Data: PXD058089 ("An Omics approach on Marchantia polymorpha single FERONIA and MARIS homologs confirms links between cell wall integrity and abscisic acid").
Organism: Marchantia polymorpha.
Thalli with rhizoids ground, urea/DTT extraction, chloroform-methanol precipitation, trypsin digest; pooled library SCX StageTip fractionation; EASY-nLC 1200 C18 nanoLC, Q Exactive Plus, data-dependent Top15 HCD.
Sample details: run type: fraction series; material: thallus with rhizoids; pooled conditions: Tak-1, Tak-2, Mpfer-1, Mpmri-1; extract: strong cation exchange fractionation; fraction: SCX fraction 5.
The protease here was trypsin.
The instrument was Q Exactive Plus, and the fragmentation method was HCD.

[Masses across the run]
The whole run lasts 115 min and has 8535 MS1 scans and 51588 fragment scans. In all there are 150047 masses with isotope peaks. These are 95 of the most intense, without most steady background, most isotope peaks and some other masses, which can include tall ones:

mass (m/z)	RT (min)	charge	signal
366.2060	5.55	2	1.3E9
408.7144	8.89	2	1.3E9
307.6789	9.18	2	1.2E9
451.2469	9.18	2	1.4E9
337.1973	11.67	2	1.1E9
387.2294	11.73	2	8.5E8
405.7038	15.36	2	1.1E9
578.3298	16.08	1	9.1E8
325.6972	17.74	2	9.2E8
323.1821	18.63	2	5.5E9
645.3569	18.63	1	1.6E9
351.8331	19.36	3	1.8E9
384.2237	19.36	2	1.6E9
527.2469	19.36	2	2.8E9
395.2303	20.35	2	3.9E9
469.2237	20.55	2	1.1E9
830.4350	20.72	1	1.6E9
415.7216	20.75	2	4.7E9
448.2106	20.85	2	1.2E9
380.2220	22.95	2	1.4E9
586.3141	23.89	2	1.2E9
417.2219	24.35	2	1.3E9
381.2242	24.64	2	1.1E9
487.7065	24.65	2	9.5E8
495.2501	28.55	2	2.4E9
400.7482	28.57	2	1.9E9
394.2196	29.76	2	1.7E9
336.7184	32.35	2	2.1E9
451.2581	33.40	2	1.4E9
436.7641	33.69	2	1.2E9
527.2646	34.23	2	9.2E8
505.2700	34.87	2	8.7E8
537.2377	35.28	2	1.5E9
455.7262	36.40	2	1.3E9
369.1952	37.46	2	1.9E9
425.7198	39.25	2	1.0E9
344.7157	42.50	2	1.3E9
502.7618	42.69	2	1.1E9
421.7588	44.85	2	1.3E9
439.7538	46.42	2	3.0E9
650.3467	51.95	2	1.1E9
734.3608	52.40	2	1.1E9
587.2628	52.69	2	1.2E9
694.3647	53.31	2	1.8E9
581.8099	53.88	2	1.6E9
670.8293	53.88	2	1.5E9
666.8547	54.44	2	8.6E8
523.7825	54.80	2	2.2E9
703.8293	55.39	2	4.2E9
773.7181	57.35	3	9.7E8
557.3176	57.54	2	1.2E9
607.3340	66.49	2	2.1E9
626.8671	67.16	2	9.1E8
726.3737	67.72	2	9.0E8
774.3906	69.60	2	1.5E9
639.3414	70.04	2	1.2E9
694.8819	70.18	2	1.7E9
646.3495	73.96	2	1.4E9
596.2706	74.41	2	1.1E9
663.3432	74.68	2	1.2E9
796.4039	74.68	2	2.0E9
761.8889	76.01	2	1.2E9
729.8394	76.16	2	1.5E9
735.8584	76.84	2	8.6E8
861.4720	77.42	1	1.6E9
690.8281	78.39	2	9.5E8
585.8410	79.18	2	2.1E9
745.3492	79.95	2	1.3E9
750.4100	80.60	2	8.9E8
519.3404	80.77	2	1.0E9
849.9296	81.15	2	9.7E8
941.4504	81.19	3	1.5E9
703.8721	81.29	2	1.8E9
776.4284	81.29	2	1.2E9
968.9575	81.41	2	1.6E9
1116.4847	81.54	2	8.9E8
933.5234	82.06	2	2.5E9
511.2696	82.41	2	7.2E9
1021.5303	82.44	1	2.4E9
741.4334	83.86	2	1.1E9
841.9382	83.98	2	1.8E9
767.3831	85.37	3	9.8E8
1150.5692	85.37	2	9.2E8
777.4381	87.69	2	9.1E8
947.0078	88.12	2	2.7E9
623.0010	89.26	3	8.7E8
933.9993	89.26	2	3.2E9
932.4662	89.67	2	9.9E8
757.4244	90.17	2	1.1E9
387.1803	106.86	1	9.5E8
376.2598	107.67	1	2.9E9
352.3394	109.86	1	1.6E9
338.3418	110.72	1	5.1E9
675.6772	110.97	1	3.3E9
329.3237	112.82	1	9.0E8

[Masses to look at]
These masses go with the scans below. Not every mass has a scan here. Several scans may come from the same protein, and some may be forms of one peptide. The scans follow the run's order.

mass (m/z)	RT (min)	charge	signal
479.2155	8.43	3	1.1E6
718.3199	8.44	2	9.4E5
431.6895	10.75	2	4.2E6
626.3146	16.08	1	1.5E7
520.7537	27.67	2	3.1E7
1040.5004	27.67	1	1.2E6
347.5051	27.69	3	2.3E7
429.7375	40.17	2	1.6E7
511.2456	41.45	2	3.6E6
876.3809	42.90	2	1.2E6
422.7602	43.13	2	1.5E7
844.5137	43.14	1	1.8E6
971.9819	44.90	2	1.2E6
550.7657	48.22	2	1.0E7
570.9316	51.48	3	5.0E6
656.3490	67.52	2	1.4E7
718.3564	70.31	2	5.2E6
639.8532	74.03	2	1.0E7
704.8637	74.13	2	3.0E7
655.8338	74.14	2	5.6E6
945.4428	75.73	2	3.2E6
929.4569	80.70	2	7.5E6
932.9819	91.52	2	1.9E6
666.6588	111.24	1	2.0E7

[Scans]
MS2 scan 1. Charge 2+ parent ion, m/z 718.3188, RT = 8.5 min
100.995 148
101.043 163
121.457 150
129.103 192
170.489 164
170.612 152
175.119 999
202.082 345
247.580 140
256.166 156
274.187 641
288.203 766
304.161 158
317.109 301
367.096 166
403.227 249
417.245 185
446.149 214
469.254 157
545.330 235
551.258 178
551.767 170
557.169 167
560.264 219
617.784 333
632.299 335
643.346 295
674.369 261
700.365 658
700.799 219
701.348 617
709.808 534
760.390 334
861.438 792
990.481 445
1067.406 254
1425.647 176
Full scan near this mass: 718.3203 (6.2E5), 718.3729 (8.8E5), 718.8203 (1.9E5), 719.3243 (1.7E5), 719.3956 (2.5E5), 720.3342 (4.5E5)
Explained peaks: {"175.119": "y1 +R", "274.187": "y2 +V", "403.227": "y3 +E", "632.299": "y5 +ND", "760.390": "y6 +K", "861.438": "y7 +T", "990.481": "y8 +E", "560.264": "y9^2 +E", "617.784": "y10^2 +D", "202.082": "b2 +SN", "317.109": "b3 +D", "446.149": "b4 +E", "551.258": "y9-H2O^2", "709.808": "precursor-NH3^2"}
Sequences that fit: {"SNDEETKNDEVR": 0.99}
From: Calcium-transporting ATPase (AXG93_4492s1310, A0A176W5D5)

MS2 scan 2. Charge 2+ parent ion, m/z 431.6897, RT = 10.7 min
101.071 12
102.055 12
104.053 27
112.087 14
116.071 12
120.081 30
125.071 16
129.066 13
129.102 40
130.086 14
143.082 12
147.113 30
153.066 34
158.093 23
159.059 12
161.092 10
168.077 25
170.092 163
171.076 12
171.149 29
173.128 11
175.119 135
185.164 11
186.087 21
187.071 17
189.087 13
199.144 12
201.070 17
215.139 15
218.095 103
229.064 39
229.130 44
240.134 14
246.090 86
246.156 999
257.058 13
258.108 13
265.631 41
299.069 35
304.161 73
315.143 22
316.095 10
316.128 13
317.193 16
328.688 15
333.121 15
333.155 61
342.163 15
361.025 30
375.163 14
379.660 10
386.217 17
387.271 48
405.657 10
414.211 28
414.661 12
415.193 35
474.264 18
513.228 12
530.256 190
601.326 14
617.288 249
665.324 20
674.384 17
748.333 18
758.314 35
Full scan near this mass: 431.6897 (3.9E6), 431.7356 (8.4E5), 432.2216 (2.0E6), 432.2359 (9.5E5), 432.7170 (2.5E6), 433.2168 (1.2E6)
Explained peaks: {"175.119": "y1 +R", "304.161": "y2 +E", "530.256": "y4 +PE", "265.631": "y4^2", "617.288": "y5 +S", "748.333": "y6 +M", "246.090": "b2 +NM", "333.121": "b3 +S", "158.093": "y1-NH3", "415.193": "y3-H2O", "513.228": "y4-NH3", "229.064": "b2-NH3", "316.095": "b3-NH3", "218.095": "a2", "102.055": "immonium E", "104.053": "immonium M", "112.087": "immonium R-NH3"}
Sequences that fit: {"NMSPEER": 0.98}
From: Alpha-1,4 glucan phosphorylase (Mp_6g18970, A0AAF6BTM7)

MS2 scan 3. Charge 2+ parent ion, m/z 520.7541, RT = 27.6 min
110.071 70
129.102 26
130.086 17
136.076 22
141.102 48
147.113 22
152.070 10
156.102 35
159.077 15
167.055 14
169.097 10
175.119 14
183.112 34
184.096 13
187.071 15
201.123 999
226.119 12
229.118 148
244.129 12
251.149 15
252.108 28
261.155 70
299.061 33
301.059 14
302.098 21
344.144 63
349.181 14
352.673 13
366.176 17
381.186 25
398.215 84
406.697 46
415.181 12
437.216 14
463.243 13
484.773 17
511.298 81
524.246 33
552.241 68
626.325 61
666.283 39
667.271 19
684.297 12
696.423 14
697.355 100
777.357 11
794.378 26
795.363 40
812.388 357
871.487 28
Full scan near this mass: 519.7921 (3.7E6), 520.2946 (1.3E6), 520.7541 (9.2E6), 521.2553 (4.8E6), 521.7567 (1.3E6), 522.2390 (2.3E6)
Explained peaks: {"147.113": "y1 +K", "261.155": "y2 +N", "398.215": "y3 +H", "511.298": "y4 +L", "626.325": "y5 +D", "697.355": "y6 +A", "349.181": "y6^2", "812.388": "y7 +D", "406.697": "y7^2", "463.243": "y8^2 +I", "229.118": "b2 +DI", "344.144": "b3 +D", "415.181": "b4 +A", "129.102": "y1-H2O", "130.086": "y1-NH3", "244.129": "y2-NH3", "381.186": "y3-NH3", "794.378": "y7-H2O", "795.363": "y7-NH3", "201.123": "a2", "159.077": "internal-DA-CO", "187.071": "internal-DA", "251.149": "internal-LH", "252.108": "internal-HN", "302.098": "internal-DAD", "366.176": "internal-DLH", "437.216": "internal-ADLH", "110.071": "immonium H"}
Sequences that fit: {"DIDADLHNK": 0.99}
From: Alpha-1,4 glucan phosphorylase (Mp_6g18970, A0AAF6BTM7)

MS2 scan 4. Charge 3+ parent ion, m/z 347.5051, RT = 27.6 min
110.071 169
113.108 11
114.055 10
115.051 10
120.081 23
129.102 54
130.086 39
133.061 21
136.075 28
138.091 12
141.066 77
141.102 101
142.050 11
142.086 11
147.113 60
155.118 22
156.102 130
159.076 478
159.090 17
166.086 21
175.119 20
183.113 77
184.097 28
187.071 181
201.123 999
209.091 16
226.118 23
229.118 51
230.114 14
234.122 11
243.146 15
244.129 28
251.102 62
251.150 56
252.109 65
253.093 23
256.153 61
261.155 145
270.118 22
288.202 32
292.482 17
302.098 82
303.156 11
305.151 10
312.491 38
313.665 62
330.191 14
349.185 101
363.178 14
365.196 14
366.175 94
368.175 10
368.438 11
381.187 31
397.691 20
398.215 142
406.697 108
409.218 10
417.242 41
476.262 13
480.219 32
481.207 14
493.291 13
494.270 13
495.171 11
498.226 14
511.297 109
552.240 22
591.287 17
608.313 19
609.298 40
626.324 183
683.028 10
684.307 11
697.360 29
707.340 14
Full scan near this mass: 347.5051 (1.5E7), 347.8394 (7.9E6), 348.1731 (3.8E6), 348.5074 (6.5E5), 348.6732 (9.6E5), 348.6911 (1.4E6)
The same neutral mass as scan 3, at another charge and at about the same time. Shared peaks include scan 3's y1, y2, y3, y4, y5, y6, y6^2 and y7^2.
Explained peaks: {"147.113": "y1 +K", "261.155": "y2 +N", "398.215": "y3 +H", "511.297": "y4 +L", "256.153": "y4^2", "626.324": "y5 +D", "313.665": "y5^2", "697.360": "y6 +A", "349.185": "y6^2", "406.697": "y7^2 +D", "229.118": "b2 +DI", "129.102": "y1-H2O", "130.086": "y1-NH3", "243.146": "y2-H2O", "244.129": "y2-NH3", "381.187": "y3-NH3", "494.270": "y4-NH3", "608.313": "y5-H2O", "609.298": "y5-NH3", "305.151": "y5-NH3^2", "397.691": "y7-H2O^2", "201.123": "a2", "159.076": "internal-DA-CO", "187.071": "internal-DA", "251.150": "internal-LH", "252.109": "internal-HN", "302.098": "internal-DAD", "366.175": "internal-DLH", "480.219": "internal-DLHN", "110.071": "immonium H"}
Sequences that fit: {"DIDADLHNK": 0.99}
From: Alpha-1,4 glucan phosphorylase (Mp_6g18970, A0AAF6BTM7)

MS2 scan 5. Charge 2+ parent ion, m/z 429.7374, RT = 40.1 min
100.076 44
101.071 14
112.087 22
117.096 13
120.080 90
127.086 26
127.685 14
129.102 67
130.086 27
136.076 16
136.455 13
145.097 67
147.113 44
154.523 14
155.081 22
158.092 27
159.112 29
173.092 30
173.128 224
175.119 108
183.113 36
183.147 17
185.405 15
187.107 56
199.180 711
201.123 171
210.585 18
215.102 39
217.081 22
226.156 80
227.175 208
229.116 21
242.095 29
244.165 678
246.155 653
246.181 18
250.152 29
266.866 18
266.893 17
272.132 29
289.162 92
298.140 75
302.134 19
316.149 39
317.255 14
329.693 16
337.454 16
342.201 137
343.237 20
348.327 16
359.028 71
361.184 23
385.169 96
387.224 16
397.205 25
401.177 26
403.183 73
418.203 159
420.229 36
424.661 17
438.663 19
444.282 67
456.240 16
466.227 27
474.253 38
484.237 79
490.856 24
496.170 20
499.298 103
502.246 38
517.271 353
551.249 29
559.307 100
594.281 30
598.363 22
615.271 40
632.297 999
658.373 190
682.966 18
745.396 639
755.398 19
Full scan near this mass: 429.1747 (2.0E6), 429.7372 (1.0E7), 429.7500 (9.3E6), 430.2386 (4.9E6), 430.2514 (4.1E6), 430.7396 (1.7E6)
Explained peaks: {"175.119": "y1 +R", "246.155": "y2 +A", "361.184": "y3 +D", "418.203": "y4 +G", "517.271": "y5 +V", "632.297": "y6 +D", "227.175": "b2 +IL", "342.201": "b3 +D", "158.092": "y1-NH3", "401.177": "y4-NH3", "615.271": "y6-NH3", "199.180": "a2", "187.107": "internal-DV-CO", "201.123": "internal-LD-CO", "215.102": "internal-DV", "229.116": "internal-LD", "112.087": "immonium R-NH3"}
Sequences that fit: {"ILDVGDAR": 0.99}
From: Alpha-1,4 glucan phosphorylase (Mp_6g18970, A0AAF6BTM7)

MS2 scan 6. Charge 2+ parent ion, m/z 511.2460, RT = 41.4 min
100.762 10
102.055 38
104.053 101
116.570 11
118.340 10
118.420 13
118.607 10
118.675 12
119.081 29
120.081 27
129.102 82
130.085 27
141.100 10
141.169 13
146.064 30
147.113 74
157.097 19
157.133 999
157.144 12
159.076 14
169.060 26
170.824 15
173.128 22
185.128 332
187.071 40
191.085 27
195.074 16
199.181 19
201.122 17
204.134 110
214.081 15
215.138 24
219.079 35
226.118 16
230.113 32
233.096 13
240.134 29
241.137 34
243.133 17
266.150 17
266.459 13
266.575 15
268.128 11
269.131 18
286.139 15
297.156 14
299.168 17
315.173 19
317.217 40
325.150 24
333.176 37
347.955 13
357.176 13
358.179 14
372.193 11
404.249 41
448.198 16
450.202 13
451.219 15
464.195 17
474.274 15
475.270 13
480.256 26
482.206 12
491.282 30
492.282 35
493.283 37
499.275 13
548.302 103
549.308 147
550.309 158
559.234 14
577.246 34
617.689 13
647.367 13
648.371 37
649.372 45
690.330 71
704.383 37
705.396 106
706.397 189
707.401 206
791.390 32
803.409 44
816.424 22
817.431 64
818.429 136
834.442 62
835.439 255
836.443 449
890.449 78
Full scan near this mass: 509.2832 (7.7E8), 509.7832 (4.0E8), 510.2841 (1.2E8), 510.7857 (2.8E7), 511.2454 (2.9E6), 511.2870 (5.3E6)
Explained peaks: {"147.113": "y1 +K", "333.176": "y3 +GE", "448.198": "y4 +D", "577.246": "y5 +E", "690.330": "y6 +I", "803.409": "y7 +I", "890.449": "y8 +S", "219.079": "b2 +MS", "129.102": "y1-H2O", "130.085": "y1-NH3", "559.234": "y5-H2O", "191.085": "a2", "102.055": "immonium E", "104.053": "immonium M"}
Sequences that fit: {"MSIIEDGEK": 0.90}
From: Alpha-1,4 glucan phosphorylase (Mp_6g18970, A0AAF6BTM7)

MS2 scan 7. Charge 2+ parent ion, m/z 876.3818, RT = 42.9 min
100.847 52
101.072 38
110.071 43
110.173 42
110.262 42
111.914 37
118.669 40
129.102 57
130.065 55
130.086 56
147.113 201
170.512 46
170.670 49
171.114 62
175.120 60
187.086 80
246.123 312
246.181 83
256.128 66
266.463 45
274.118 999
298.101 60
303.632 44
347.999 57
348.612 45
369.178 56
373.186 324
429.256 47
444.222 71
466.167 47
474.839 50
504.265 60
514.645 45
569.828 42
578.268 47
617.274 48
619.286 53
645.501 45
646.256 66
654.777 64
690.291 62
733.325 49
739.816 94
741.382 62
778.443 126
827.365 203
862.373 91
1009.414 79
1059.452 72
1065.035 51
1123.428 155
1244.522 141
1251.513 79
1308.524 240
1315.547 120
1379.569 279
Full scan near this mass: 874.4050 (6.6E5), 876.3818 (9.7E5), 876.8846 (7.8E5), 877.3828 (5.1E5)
Explained peaks: {"147.113": "y1 +K", "246.181": "y2 +V", "504.265": "y4 +EE", "619.286": "y5 +D", "733.325": "y6 +N", "862.373": "y7 +E", "1009.414": "y8 +M[+15.9949]", "1251.513": "y10 +QN", "1308.524": "y11 +G", "654.777": "y11^2", "1379.569": "y12 +A", "690.291": "y12^2", "739.816": "y13^2 +V", "274.118": "b2 +SW", "373.186": "b3 +V", "444.222": "b4 +A", "129.102": "y1-H2O", "130.086": "y1-NH3", "1059.452": "y9-CH4SO", "646.256": "y11-NH3^2", "246.123": "a2", "171.114": "internal-VA"}
Sequences that fit: {"SWVAGQNM[+15.9949]ENDEEVK": 0.99}
From: Calcium-transporting ATPase (AXG93_4492s1310, A0A176W5D5)

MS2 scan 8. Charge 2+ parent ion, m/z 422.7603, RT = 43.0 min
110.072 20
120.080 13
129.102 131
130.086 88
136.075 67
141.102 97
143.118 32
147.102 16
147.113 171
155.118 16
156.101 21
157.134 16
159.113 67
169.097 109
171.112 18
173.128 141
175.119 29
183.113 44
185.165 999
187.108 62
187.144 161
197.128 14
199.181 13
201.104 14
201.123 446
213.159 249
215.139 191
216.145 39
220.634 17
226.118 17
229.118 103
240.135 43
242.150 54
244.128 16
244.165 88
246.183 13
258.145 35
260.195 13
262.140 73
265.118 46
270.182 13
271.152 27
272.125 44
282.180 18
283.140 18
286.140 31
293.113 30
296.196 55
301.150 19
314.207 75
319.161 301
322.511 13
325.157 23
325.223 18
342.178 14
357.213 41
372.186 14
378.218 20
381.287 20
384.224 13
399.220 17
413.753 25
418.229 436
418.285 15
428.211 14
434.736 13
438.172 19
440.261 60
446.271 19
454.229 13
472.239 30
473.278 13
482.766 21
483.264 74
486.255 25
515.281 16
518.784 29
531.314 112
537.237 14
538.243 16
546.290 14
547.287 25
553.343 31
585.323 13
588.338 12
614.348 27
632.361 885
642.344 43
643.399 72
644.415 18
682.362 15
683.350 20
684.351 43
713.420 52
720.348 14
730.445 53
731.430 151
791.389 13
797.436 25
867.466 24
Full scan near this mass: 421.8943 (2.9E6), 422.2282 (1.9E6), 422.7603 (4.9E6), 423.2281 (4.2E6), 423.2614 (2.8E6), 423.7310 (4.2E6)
Explained peaks: {"147.113": "y1 +K", "262.140": "y2 +D", "319.161": "y3 +G", "418.229": "y4 +V", "531.314": "y5 +I", "632.361": "y6 +T", "731.430": "y7 +V", "213.159": "b2 +LV", "314.207": "b3 +T", "129.102": "y1-H2O", "130.086": "y1-NH3", "244.128": "y2-H2O", "301.150": "y3-H2O", "201.104": "y4-NH3^2", "614.348": "y6-H2O", "713.420": "y7-H2O", "357.213": "y7-H2O^2", "296.196": "b3-H2O", "185.165": "a2", "413.753": "precursor-H2O^2", "173.128": "internal-VT-CO", "183.113": "internal-VT-H2O", "187.144": "internal-TI-CO", "197.128": "internal-TI-H2O", "201.123": "internal-VT", "215.139": "internal-TI", "270.182": "internal-IVG", "272.125": "internal-VGD"}
Sequences that fit: {"LVTIVGDK": 0.99}
From: Alpha-1,4 glucan phosphorylase (Mp_6g18970, A0AAF6BTM7)

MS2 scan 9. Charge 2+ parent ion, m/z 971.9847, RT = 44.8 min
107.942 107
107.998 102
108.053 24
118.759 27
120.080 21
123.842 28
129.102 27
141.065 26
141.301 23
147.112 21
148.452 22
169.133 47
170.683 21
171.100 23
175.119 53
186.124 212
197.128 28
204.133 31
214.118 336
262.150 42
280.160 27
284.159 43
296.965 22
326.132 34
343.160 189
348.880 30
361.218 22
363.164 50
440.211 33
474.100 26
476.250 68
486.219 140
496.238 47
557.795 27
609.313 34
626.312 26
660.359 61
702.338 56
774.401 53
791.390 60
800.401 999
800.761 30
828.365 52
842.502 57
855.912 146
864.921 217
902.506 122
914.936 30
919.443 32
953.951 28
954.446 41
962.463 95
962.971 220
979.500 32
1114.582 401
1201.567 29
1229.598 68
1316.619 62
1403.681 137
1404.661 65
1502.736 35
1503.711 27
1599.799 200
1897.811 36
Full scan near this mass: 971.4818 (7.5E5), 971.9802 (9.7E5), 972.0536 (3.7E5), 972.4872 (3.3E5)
Explained peaks: {"175.119": "y1 +R", "262.150": "y2 +S", "361.218": "y3 +V", "660.359": "y6 +GEL", "774.401": "y7 +N", "902.506": "y8 +K", "1114.582": "y10 +PD", "557.795": "y10^2", "1229.598": "y11 +D", "1316.619": "y12 +S", "1403.681": "y13 +S", "702.338": "y13^2", "1502.736": "y14 +V", "1599.799": "y15 +P", "800.401": "y15^2", "864.921": "y16^2 +E", "214.118": "b2 +NV", "343.160": "b3 +E", "440.211": "b4 +P", "626.312": "b6 +VS", "828.365": "b8 +SD", "791.390": "y15-H2O^2", "855.912": "y16-H2O^2", "326.132": "b3-NH3", "186.124": "a2", "962.463": "precursor-H2O^2", "962.971": "precursor-NH3^2", "169.133": "internal-PV-CO", "197.128": "internal-PV", "284.159": "internal-PVS", "486.219": "internal-PVSSD"}
Sequences that fit: {"NVEPVSSDPDKNGELVSR picked at isotope +1": 0.99}
From: Calcium-transporting ATPase (AXG93_4492s1310, A0A176W5D5)

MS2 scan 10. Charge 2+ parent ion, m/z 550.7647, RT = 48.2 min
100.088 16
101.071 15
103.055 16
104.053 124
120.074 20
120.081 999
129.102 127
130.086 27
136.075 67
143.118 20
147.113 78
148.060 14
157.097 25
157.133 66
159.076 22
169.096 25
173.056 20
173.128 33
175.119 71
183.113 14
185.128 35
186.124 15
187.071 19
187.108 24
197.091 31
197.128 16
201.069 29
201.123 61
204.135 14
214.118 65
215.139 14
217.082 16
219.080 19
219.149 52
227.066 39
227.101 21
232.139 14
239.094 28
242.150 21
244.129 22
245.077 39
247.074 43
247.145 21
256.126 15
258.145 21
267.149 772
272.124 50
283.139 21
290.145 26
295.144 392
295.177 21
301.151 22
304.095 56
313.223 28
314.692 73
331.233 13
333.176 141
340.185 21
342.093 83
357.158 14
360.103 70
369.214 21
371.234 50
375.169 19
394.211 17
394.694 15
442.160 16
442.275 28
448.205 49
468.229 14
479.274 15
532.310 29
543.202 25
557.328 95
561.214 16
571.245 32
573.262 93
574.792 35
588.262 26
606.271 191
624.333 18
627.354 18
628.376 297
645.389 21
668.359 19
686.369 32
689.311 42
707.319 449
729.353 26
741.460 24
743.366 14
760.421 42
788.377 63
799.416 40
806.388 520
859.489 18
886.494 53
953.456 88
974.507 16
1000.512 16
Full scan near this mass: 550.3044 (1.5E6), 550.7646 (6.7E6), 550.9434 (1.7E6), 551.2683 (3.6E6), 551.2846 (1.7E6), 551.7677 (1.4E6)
Explained peaks: {"147.113": "y1 +K", "333.176": "y3 +GE", "448.205": "y4 +D", "606.271": "y6 +GT", "707.319": "y7 +T", "806.388": "y8 +V", "953.456": "y9 +F", "295.144": "b2 +FF", "394.211": "b3 +V", "129.102": "y1-H2O", "130.086": "y1-NH3", "258.145": "y2-H2O", "588.262": "y6-H2O", "689.311": "y7-H2O", "788.377": "y8-H2O", "394.694": "y8-H2O^2", "468.229": "y9-H2O^2", "267.149": "a2", "159.076": "internal-TG", "173.056": "internal-DG", "173.128": "internal-VT-CO", "183.113": "internal-VT-H2O", "187.071": "internal-GE", "201.123": "internal-VT", "217.082": "internal-TD", "219.149": "internal-FV-CO", "247.145": "internal-FV", "120.081": "immonium F"}
Sequences that fit: {"FFVTGTDGEK": 0.99}
From: Alpha-1,4 glucan phosphorylase (Mp_6g18970, A0AAF6BTM7)
Probably co-isolated: VNSLEPELAK (2+), giving b2 214.118, b3 301.151, y3 331.233, y5 557.328, y6 686.369

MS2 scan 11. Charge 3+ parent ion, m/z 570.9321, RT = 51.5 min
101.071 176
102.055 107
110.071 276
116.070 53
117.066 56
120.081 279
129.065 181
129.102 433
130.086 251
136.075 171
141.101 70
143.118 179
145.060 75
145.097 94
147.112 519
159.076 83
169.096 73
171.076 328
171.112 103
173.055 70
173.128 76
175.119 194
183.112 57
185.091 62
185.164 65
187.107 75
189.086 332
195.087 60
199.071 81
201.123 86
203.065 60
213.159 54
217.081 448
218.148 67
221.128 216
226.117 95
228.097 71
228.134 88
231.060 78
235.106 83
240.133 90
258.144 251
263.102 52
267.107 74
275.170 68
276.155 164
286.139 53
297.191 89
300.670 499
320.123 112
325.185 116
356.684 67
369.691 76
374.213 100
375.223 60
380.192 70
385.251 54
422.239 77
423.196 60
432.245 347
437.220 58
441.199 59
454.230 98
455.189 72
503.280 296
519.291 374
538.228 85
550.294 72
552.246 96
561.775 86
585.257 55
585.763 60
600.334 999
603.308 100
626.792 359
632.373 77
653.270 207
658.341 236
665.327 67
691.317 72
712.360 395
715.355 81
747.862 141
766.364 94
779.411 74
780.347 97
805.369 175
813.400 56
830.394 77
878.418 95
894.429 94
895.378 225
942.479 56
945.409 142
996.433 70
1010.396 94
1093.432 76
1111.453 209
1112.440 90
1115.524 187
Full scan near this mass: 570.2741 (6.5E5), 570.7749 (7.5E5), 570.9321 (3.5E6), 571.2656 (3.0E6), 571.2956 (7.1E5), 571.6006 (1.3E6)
Explained peaks: {"147.112": "y1 +K", "276.155": "y2 +E", "375.223": "y3 +V", "432.245": "y4 +G", "503.280": "y5 +A", "600.334": "y6 +P", "300.670": "y6^2", "715.355": "y7 +D", "830.394": "y8 +D", "945.409": "y9 +D", "1115.524": "y11 +GI", "626.792": "y12^2 +H", "691.317": "y13^2 +E", "747.862": "y14^2 +L", "805.369": "y15^2 +D", "217.081": "b2 +TD", "766.364": "b7", "441.199": "b8^2 +D", "996.433": "b9 +D", "1111.453": "b10 +D", "129.102": "y1-H2O", "130.086": "y1-NH3", "258.144": "y2-H2O", "199.071": "b2-H2O", "1093.432": "b10-H2O", "189.086": "a2", "101.071": "internal-AG-CO", "129.065": "internal-AG", "141.101": "internal-PA-CO", "143.118": "internal-GI-CO", "169.096": "internal-PA", "171.112": "internal-GI", "195.087": "internal-HG", "203.065": "internal-DD-CO", "226.117": "internal-PAG", "228.134": "internal-AGV", "231.060": "internal-DD", "267.107": "internal-EH", "286.139": "internal-GID", "325.185": "internal-PAGV", "380.192": "internal-LEH", "423.196": "internal-HGID", "454.230": "internal-PAGVE", "102.055": "immonium E", "110.071": "immonium H"}
Sequences that fit: {"TDLEHGIDDDPAGVEK": 0.99}
From: Calcium-transporting ATPase (AXG93_4492s1310, A0A176W5D5)
Probably co-isolated: GSTDM[+15.9949]LPFQK (2+), giving b2 145.060, y2 275.170, y3 422.239, y4 519.291, y5 632.373, y6 779.411

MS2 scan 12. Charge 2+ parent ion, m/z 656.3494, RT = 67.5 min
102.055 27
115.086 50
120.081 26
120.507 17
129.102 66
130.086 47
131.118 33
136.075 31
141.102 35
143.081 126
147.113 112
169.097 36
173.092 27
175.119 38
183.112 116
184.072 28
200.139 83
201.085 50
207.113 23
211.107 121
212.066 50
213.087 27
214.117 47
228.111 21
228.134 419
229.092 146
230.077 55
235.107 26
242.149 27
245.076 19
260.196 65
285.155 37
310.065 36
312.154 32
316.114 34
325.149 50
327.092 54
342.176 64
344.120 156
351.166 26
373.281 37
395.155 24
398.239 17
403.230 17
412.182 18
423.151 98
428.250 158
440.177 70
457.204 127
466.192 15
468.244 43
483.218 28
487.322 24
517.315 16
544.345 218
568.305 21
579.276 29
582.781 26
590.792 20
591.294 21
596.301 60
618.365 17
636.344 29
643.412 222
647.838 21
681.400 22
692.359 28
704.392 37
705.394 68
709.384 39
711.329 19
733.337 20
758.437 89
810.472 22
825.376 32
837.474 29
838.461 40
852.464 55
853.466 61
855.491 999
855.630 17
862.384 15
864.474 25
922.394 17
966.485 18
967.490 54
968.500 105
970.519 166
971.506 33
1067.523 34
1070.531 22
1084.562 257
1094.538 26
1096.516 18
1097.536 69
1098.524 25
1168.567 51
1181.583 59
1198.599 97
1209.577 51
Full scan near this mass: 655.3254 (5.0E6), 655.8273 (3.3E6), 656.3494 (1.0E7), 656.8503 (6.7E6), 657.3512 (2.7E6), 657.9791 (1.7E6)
Explained peaks: {"147.113": "y1 +K", "260.196": "y2 +L", "373.281": "y3 +L", "487.322": "y4 +N", "544.345": "y5 +G", "643.412": "y6 +V", "758.437": "y7 +D", "855.491": "y8 +P", "428.250": "y8^2", "970.519": "y9 +D", "1084.562": "y10 +N", "1198.599": "y11 +N", "228.134": "b2 +IN", "342.176": "b3 +N", "457.204": "b4 +D", "825.376": "b8", "129.102": "y1-H2O", "130.086": "y1-NH3", "837.474": "y8-H2O", "838.461": "y8-NH3", "1181.583": "y11-NH3", "591.294": "y11-NH3^2", "211.107": "b2-NH3", "325.149": "b3-NH3", "440.177": "b4-NH3", "922.394": "b9-NH3", "200.139": "a2", "647.838": "precursor-NH3^2", "213.087": "internal-DP", "229.092": "internal-NN", "230.077": "internal-ND", "285.155": "internal-GNL", "312.154": "internal-PDV", "344.120": "internal-NND", "398.239": "internal-GNLL", "483.218": "internal-PDVGN", "596.301": "internal-PDVGNL"}
Sequences that fit: {"INNDPDVGNLLK": 0.99}
From: Alpha-1,4 glucan phosphorylase (Mp_6g18970, A0AAF6BTM7)
Probably co-isolated: AAAEDFSTIVER (2+), giving b2 143.081, y1 175.119, b3 214.117, y3 403.230, y6 704.392, y8 966.485

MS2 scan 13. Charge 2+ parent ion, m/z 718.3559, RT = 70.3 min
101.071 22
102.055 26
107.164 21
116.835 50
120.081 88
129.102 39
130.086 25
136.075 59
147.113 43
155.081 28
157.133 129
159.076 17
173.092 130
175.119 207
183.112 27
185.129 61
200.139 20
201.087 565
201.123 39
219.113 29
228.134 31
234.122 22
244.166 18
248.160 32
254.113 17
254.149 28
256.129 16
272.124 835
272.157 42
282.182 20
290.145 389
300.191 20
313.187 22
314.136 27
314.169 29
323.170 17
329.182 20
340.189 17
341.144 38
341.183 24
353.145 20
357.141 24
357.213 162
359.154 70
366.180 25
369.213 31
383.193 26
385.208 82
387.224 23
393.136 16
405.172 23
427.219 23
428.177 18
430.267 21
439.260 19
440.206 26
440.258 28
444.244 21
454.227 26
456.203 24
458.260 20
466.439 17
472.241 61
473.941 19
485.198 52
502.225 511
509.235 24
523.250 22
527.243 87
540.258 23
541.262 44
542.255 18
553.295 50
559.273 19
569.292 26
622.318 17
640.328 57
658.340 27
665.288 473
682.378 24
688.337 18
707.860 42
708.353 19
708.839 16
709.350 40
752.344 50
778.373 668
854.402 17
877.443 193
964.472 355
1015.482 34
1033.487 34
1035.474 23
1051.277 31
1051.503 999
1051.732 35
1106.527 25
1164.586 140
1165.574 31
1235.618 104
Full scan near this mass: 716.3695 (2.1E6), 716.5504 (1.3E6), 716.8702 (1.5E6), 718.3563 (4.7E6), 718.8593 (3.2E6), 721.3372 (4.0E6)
Explained peaks: {"175.119": "y1 +R", "290.145": "y2 +D", "405.172": "y3 +D", "502.225": "y4 +P", "665.288": "y5 +Y", "778.373": "y6 +L", "877.443": "y7 +V", "964.472": "y8 +S", "1051.503": "y9 +S", "1164.586": "y10 +I", "1235.618": "y11 +A", "201.087": "b2 +AE", "272.124": "b3 +A", "385.208": "b4 +I", "472.241": "b5 +S", "559.273": "b6 +S", "658.340": "b7 +V", "485.198": "y4-NH3", "1033.487": "y9-H2O", "254.113": "b3-H2O", "454.227": "b5-H2O", "541.262": "b6-H2O", "640.328": "b7-H2O", "173.092": "a2", "357.213": "a4", "444.244": "a5", "709.350": "precursor-H2O^2", "157.133": "internal-AI-CO", "183.112": "internal-IS-H2O", "185.129": "internal-AI", "201.123": "internal-IS", "282.182": "internal-SVL-H2O", "300.191": "internal-SVL", "314.169": "internal-EAI", "387.224": "internal-ISSV", "102.055": "immonium E", "136.075": "immonium Y"}
Sequences that fit: {"AEAISSVLYPDDR": 0.99}
From: Alpha-1,4 glucan phosphorylase (Mp_6g18970, A0AAF6BTM7)

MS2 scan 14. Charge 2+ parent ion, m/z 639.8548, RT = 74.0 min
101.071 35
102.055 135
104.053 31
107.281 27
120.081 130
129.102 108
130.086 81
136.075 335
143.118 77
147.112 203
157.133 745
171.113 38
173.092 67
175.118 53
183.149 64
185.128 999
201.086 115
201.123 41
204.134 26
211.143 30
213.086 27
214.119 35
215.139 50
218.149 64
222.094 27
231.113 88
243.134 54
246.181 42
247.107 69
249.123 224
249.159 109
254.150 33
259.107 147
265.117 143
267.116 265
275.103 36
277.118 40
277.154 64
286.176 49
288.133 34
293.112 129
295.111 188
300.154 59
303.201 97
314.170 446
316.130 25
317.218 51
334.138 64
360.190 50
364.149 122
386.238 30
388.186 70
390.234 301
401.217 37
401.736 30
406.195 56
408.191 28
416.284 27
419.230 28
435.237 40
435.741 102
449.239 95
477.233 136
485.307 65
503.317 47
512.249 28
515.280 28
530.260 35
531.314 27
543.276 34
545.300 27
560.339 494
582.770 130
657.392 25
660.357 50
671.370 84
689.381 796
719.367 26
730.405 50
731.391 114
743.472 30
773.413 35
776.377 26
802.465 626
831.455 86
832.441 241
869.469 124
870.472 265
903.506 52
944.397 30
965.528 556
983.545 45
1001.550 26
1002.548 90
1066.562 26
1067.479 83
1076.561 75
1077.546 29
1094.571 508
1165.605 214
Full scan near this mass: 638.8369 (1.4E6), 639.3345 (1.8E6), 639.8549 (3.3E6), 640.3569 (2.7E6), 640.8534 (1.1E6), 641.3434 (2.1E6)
Explained peaks: {"147.112": "y1 +K", "246.181": "y2 +V", "303.201": "y3 +G", "390.234": "y4 +S", "503.317": "y5 +I", "560.339": "y6 +G", "689.381": "y7 +E", "802.465": "y8 +I", "401.736": "y8^2", "965.528": "y9 +Y", "1094.571": "y10 +E", "1165.605": "y11 +A", "185.128": "b2 +LA", "314.170": "b3 +E", "477.233": "b4 +Y", "776.377": "b7 +IEG", "129.102": "y1-H2O", "130.086": "y1-NH3", "485.307": "y5-H2O", "671.370": "y7-H2O", "1076.561": "y10-H2O", "1077.546": "y10-NH3", "157.133": "a2", "286.176": "a3", "449.239": "a4", "143.118": "internal-GI-CO", "171.113": "internal-GI", "173.092": "internal-AE-CO", "201.086": "internal-AE", "201.123": "internal-IS", "215.139": "internal-IE-CO", "243.134": "internal-IE", "249.159": "internal-YI-CO", "265.117": "internal-EY-CO", "275.103": "internal-EY-H2O", "277.154": "internal-YI", "293.112": "internal-EY", "300.154": "internal-IEG", "364.149": "internal-AEY", "388.186": "internal-EYI-H2O", "406.195": "internal-EYI", "102.055": "immonium E", "136.075": "immonium Y"}
Sequences that fit: {"LAEYIEGISGVK": 0.90}
From: Alpha-1,4 glucan phosphorylase (Mp_6g18970, A0AAF6BTM7)

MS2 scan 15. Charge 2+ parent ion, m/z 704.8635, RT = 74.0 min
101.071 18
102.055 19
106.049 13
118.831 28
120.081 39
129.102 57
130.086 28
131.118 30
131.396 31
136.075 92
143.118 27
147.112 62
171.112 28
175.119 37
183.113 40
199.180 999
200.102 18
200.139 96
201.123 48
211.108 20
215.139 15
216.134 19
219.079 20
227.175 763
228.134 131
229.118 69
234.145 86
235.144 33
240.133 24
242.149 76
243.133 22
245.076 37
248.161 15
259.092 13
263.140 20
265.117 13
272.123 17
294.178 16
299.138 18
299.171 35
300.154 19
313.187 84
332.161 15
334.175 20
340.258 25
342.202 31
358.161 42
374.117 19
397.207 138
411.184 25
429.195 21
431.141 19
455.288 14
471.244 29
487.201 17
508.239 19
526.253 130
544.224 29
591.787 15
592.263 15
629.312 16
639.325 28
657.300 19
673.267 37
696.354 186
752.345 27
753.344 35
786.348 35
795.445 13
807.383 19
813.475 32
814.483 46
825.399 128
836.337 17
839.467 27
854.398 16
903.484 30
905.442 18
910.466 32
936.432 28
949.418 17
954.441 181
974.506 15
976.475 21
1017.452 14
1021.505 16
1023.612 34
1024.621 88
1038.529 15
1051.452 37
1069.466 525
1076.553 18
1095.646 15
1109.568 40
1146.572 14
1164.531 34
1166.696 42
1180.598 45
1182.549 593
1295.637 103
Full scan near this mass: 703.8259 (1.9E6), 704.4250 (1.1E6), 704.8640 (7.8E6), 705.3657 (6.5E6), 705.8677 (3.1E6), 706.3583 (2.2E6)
Explained peaks: {"147.112": "y1 +K", "234.145": "y2 +S", "397.207": "y3 +Y", "526.253": "y4 +E", "696.354": "y6 +GL", "825.399": "y7 +E", "954.441": "y8 +E", "1069.466": "y9 +D", "1182.549": "y10 +I", "1295.637": "y11 +L", "227.175": "b2 +IL", "340.258": "b3 +I", "455.288": "b4 +D", "129.102": "y1-H2O", "130.086": "y1-NH3", "216.134": "y2-H2O", "508.239": "y4-H2O", "807.383": "y7-H2O", "936.432": "y8-H2O", "1051.452": "y9-H2O", "1164.531": "y10-H2O", "199.180": "a2", "143.118": "internal-GL-CO", "171.112": "internal-GL", "201.123": "internal-ID-CO", "215.139": "internal-LE-CO", "229.118": "internal-ID", "243.133": "internal-LE", "245.076": "internal-DE", "259.092": "internal-EE", "300.154": "internal-EGL", "342.202": "internal-LID", "358.161": "internal-IDE", "374.117": "internal-DEE", "429.195": "internal-EEGL", "431.141": "internal-DEEG", "471.244": "internal-LIDE", "487.201": "internal-IDEE", "102.055": "immonium E", "136.075": "immonium Y"}
Sequences that fit: {"ILIDEEGLEYSK": 0.99}
From: Alpha-1,4 glucan phosphorylase (Mp_6g18970, A0AAF6BTM7)

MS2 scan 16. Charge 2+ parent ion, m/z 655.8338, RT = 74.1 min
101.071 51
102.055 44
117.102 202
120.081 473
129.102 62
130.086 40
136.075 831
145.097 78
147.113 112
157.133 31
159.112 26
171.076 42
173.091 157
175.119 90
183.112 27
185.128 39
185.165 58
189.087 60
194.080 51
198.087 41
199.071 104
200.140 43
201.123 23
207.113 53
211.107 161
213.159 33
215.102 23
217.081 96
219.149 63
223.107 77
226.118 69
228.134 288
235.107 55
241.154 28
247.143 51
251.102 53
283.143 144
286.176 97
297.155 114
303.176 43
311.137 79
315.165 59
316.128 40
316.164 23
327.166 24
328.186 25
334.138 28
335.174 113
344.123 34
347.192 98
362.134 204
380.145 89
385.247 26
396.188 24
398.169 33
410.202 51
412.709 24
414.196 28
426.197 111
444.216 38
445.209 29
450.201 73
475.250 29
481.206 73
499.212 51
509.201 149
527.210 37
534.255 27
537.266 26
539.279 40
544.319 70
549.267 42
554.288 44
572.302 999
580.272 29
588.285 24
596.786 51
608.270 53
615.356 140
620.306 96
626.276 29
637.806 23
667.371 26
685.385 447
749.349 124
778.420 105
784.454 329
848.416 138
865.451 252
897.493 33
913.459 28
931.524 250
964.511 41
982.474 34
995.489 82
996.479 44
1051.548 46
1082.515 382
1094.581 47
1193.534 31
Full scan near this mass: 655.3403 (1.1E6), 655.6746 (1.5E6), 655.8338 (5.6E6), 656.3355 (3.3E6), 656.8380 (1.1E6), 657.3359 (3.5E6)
Explained peaks: {"147.113": "y1 +K", "347.192": "y3 +AE", "475.250": "y4 +Q", "572.302": "y5 +P", "685.385": "y6 +I", "784.454": "y7 +V", "931.524": "y8 +F", "1094.581": "y9 +Y", "217.081": "b2 +ES", "380.145": "b3 +Y", "527.210": "b4 +F", "626.276": "b5 +V", "129.102": "y1-H2O", "130.086": "y1-NH3", "554.288": "y5-H2O", "667.371": "y6-H2O", "539.279": "y9-NH3^2", "199.071": "b2-H2O", "362.134": "b3-H2O", "509.201": "b4-H2O", "608.270": "b5-H2O", "102.055": "a1", "189.087": "a2", "185.165": "internal-VI-CO", "213.159": "internal-VI", "219.149": "internal-FV-CO", "223.107": "internal-SY-CO", "226.118": "internal-PQ", "247.143": "internal-FV", "251.102": "internal-SY", "283.143": "internal-YF-CO", "297.155": "internal-PQA", "311.137": "internal-YF", "398.169": "internal-SYF", "426.197": "internal-PQAE", "101.071": "immonium Q", "120.081": "immonium F", "136.075": "immonium Y"}
Sequences that fit: {"ESYFVIPQAEK": 0.99}
From: Arp2/3 complex 34 kDa subunit (AXG93_4794s1100, A0A176VEW7)
Probably co-isolated: TALVDSPTGASVSYAQLQR (3+), giving b2 173.091, y1 175.119, b3 286.176, y2 303.176, y4 544.319, y5 615.356, y6 778.420, y7 865.451, b10 913.459, y9 1051.548

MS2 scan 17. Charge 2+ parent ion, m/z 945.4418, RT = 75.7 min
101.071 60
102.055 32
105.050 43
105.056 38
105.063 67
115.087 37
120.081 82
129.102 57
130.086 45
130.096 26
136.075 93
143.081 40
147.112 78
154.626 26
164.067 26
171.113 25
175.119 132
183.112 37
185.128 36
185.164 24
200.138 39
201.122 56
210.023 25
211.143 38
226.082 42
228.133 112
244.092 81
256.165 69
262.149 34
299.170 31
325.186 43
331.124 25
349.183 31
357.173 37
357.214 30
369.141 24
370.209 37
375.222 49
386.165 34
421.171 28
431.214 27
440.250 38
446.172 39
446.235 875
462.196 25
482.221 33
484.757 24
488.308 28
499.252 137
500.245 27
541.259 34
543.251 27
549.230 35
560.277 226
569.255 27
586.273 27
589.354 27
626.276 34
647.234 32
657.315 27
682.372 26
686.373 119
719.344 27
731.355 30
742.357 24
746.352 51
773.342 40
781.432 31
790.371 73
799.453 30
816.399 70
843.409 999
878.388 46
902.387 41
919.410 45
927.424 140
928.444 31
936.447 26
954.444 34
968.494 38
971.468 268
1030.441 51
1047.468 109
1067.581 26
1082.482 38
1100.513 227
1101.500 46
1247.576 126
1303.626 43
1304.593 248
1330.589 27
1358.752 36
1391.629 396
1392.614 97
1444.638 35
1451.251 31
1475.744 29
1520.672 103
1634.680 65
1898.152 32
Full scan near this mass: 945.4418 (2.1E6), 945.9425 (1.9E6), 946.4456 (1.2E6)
Explained peaks: {"175.119": "y1 +R", "262.149": "y2 +S", "349.183": "y3 +S", "446.235": "y4 +P", "560.277": "y5 +N", "746.352": "y6 +W", "843.409": "y7 +P", "971.468": "y8 +Q", "1100.513": "y9 +E", "1247.576": "y10 +F", "1304.593": "y11 +G", "1391.629": "y12 +S", "1520.672": "y13 +E", "143.081": "b2 +AA", "256.165": "b3 +L", "370.209": "b4 +N", "499.252": "b5 +E", "586.273": "b6 +S", "790.371": "b8 +GF", "919.410": "b9 +E", "1047.468": "b10 +Q", "1330.589": "b12 +PW", "1444.638": "b13 +N", "543.251": "y5-NH3", "954.444": "y8-NH3", "1082.482": "y9-H2O", "482.221": "b5-NH3", "569.255": "b6-NH3", "626.276": "b7-NH3", "773.342": "b8-NH3", "902.387": "b9-NH3", "1030.441": "b10-NH3", "115.087": "a2", "936.447": "precursor-H2O^2", "185.128": "internal-AL", "200.138": "internal-LN-CO", "226.082": "internal-NE-H2O", "228.133": "internal-LN", "244.092": "internal-NE", "299.170": "internal-ALN", "331.124": "internal-NES", "357.173": "internal-LNE", "386.165": "internal-NPSS", "421.171": "internal-ESGF", "462.196": "internal-GFEQ", "101.071": "immonium Q", "102.055": "immonium E", "120.081": "immonium F"}
Sequences that fit: {"AALNESGFEQPWNPSSR": 0.99}
From: Alpha-1,4 glucan phosphorylase (Mp_6g18970, A0AAF6BTM7)

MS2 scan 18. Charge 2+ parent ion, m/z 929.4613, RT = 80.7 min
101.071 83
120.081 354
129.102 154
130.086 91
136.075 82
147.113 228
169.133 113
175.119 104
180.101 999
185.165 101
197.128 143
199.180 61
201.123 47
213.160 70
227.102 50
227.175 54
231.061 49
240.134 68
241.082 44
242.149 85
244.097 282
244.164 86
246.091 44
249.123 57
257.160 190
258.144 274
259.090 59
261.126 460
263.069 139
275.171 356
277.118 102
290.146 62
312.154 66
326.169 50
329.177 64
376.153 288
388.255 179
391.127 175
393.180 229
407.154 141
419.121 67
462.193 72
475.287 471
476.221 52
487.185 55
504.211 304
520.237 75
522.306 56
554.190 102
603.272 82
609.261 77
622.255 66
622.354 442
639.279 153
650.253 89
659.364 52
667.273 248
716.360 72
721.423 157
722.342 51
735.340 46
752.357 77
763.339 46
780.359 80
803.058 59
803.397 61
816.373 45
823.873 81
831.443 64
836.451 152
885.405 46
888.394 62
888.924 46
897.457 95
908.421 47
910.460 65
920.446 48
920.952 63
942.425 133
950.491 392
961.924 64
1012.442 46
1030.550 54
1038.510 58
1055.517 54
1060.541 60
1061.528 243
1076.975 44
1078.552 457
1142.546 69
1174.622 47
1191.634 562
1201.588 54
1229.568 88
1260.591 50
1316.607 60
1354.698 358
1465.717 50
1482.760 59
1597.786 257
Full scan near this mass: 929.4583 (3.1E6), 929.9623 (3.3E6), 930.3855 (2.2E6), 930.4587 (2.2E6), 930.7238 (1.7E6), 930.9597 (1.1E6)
Explained peaks: {"147.113": "y1 +K", "275.171": "y2 +Q", "388.255": "y3 +I", "475.287": "y4 +S", "622.354": "y5 +F", "721.423": "y6 +V", "836.451": "y7 +D", "950.491": "y8 +N", "1078.552": "y9 +Q", "1191.634": "y10 +L", "1354.698": "y11 +Y", "1482.760": "y12 +Q", "1597.786": "y13 +D", "261.126": "b2 +LM[+15.9949]", "376.153": "b3 +D", "504.211": "b4 +Q", "667.273": "b5 +Y", "780.359": "b6 +L", "908.421": "b7 +Q", "129.102": "y1-H2O", "130.086": "y1-NH3", "257.160": "y2-H2O", "258.144": "y2-NH3", "1060.541": "y9-H2O", "1061.528": "y9-NH3", "1465.717": "y12-NH3", "197.128": "b2-CH4SO", "312.154": "b3-CH4SO", "487.185": "b4-NH3", "603.272": "b5-CH4SO", "650.253": "b5-NH3", "716.360": "b6-CH4SO", "763.339": "b6-NH3", "639.279": "a5", "897.457": "precursor-CH4SO^2", "920.446": "precursor-H2O^2", "201.123": "internal-SI", "242.149": "internal-LQ", "263.069": "internal-M[+15.9949]D", "391.127": "internal-M[+15.9949]DQ", "407.154": "internal-DQY", "520.237": "internal-DQYL", "554.190": "internal-M[+15.9949]DQY", "101.071": "immonium Q", "120.081": "immonium F", "136.075": "immonium Y", "920.952": "precursor-H2O^2+i"}
Sequences that fit: {"LM[+15.9949]DQYLQNDVFSIQK": 0.90}
From: Alpha-1,4 glucan phosphorylase (Mp_6g18970, A0AAF6BTM7)
Probably co-isolated: GVSSGGGQSSLGYLFGDDR (2+), giving y1 175.119, y2 290.146, y4 462.193, y5 609.261, y6 722.342, y7 885.405, y8 942.425, y9 1055.517, y10 1142.546

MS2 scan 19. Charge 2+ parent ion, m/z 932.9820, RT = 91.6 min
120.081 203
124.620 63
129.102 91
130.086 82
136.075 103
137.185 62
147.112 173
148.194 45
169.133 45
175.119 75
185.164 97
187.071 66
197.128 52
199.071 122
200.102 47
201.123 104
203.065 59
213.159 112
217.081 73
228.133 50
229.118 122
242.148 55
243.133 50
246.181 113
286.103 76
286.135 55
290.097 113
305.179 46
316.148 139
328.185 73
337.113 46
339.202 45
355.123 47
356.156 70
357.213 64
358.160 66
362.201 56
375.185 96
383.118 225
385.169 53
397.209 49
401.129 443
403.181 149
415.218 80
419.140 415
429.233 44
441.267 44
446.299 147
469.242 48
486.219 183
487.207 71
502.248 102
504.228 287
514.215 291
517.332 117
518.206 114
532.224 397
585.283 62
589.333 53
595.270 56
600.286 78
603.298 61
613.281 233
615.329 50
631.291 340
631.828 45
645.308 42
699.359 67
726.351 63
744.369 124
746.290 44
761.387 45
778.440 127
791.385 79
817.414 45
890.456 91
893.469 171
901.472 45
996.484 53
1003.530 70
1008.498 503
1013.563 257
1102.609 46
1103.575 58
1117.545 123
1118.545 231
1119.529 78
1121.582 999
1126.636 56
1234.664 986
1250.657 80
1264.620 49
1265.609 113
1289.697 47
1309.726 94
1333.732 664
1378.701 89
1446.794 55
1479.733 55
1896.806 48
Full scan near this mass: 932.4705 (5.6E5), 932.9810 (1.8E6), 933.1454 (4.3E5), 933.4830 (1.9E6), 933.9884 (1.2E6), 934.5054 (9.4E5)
Explained peaks: {"147.112": "y1 +K", "246.181": "y2 +V", "446.299": "y4 +SI", "517.332": "y5 +A", "778.440": "y7 +NF", "893.469": "y8 +D", "1008.498": "y9 +D", "1121.582": "y10 +L", "1234.664": "y11 +I", "1333.732": "y12 +V", "217.081": "b2 +ES", "419.140": "b4 +SD", "532.224": "b5 +I", "631.291": "b6 +V", "744.369": "b7 +I", "129.102": "y1-H2O", "130.086": "y1-NH3", "1103.575": "y10-H2O", "199.071": "b2-H2O", "286.103": "b3-H2O", "401.129": "b4-H2O", "514.215": "b5-H2O", "613.281": "b6-H2O", "504.228": "a5", "603.298": "a6", "185.164": "internal-IV-CO", "201.123": "internal-SI", "203.065": "internal-SD", "213.159": "internal-IV", "229.118": "internal-DI", "290.097": "internal-SSD", "316.148": "internal-SDI", "328.185": "internal-DIV", "403.181": "internal-SSDI", "415.218": "internal-SDIV", "441.267": "internal-DIVI", "120.081": "immonium F"}
Sequences that fit: {"ESSDIVILDDNFASIVK": 0.99}
From: Calcium-transporting ATPase (AXG93_4492s1310, A0A176W5D5)

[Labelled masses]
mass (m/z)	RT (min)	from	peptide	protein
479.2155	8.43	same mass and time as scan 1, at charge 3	SNDEETKNDEVR	Calcium-transporting ATPase (A0A176W5D5)
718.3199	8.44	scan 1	SNDEETKNDEVR	Calcium-transporting ATPase (A0A176W5D5)
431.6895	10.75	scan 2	NMSPEER	Alpha-1,4 glucan phosphorylase (A0AAF6BTM7)
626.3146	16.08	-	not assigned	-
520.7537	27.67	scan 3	DIDADLHNK	Alpha-1,4 glucan phosphorylase (A0AAF6BTM7)
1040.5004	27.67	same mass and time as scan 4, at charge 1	DIDADLHNK	Alpha-1,4 glucan phosphorylase (A0AAF6BTM7)
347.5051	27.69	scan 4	DIDADLHNK	Alpha-1,4 glucan phosphorylase (A0AAF6BTM7)
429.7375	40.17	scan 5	ILDVGDAR	Alpha-1,4 glucan phosphorylase (A0AAF6BTM7)
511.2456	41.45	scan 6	MSIIEDGEK	Alpha-1,4 glucan phosphorylase (A0AAF6BTM7)
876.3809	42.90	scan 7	SWVAGQNM[+15.9949]ENDEEVK	Calcium-transporting ATPase (A0A176W5D5)
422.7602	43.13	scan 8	LVTIVGDK	Alpha-1,4 glucan phosphorylase (A0AAF6BTM7)
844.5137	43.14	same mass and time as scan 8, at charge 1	LVTIVGDK	Alpha-1,4 glucan phosphorylase (A0AAF6BTM7)
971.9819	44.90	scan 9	NVEPVSSDPDKNGELVSR picked at isotope +1	Calcium-transporting ATPase (A0A176W5D5)
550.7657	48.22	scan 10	FFVTGTDGEK	Alpha-1,4 glucan phosphorylase (A0AAF6BTM7)
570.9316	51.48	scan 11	TDLEHGIDDDPAGVEK	Calcium-transporting ATPase (A0A176W5D5)
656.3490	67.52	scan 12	INNDPDVGNLLK	Alpha-1,4 glucan phosphorylase (A0AAF6BTM7)
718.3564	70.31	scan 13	AEAISSVLYPDDR	Alpha-1,4 glucan phosphorylase (A0AAF6BTM7)
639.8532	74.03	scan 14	LAEYIEGISGVK	Alpha-1,4 glucan phosphorylase (A0AAF6BTM7)
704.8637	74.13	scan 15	ILIDEEGLEYSK	Alpha-1,4 glucan phosphorylase (A0AAF6BTM7)
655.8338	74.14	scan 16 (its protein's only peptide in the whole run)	ESYFVIPQAEK	Arp2/3 complex 34 kDa subunit (A0A176VEW7) (rests on one peptide)
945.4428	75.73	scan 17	AALNESGFEQPWNPSSR	Alpha-1,4 glucan phosphorylase (A0AAF6BTM7)
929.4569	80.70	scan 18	LM[+15.9949]DQYLQNDVFSIQK	Alpha-1,4 glucan phosphorylase (A0AAF6BTM7)
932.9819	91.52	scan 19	ESSDIVILDDNFASIVK	Calcium-transporting ATPase (A0A176W5D5)
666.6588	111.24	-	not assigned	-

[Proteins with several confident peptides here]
- Scans 1, 7, 9, 11 and 19: 5 peptides of Calcium-transporting ATPase (AXG93_4492s1310, A0A176W5D5). These scans cover residues 67-84, 152-167, 491-505, 806-822 and 946-957 of its 1124 residues.
- Scans 2, 3, 4, 5, 6, 8, 10, 12, 13, 14, 15, 17 and 18: 12 peptides of Alpha-1,4 glucan phosphorylase (Mp_6g18970, A0AAF6BTM7). These scans cover residues 187-204, 212-228, 240-248, 255-269, 515-527, 587-598, 663-671, 780-791, 827-833 and 860-879 of its 1068 residues.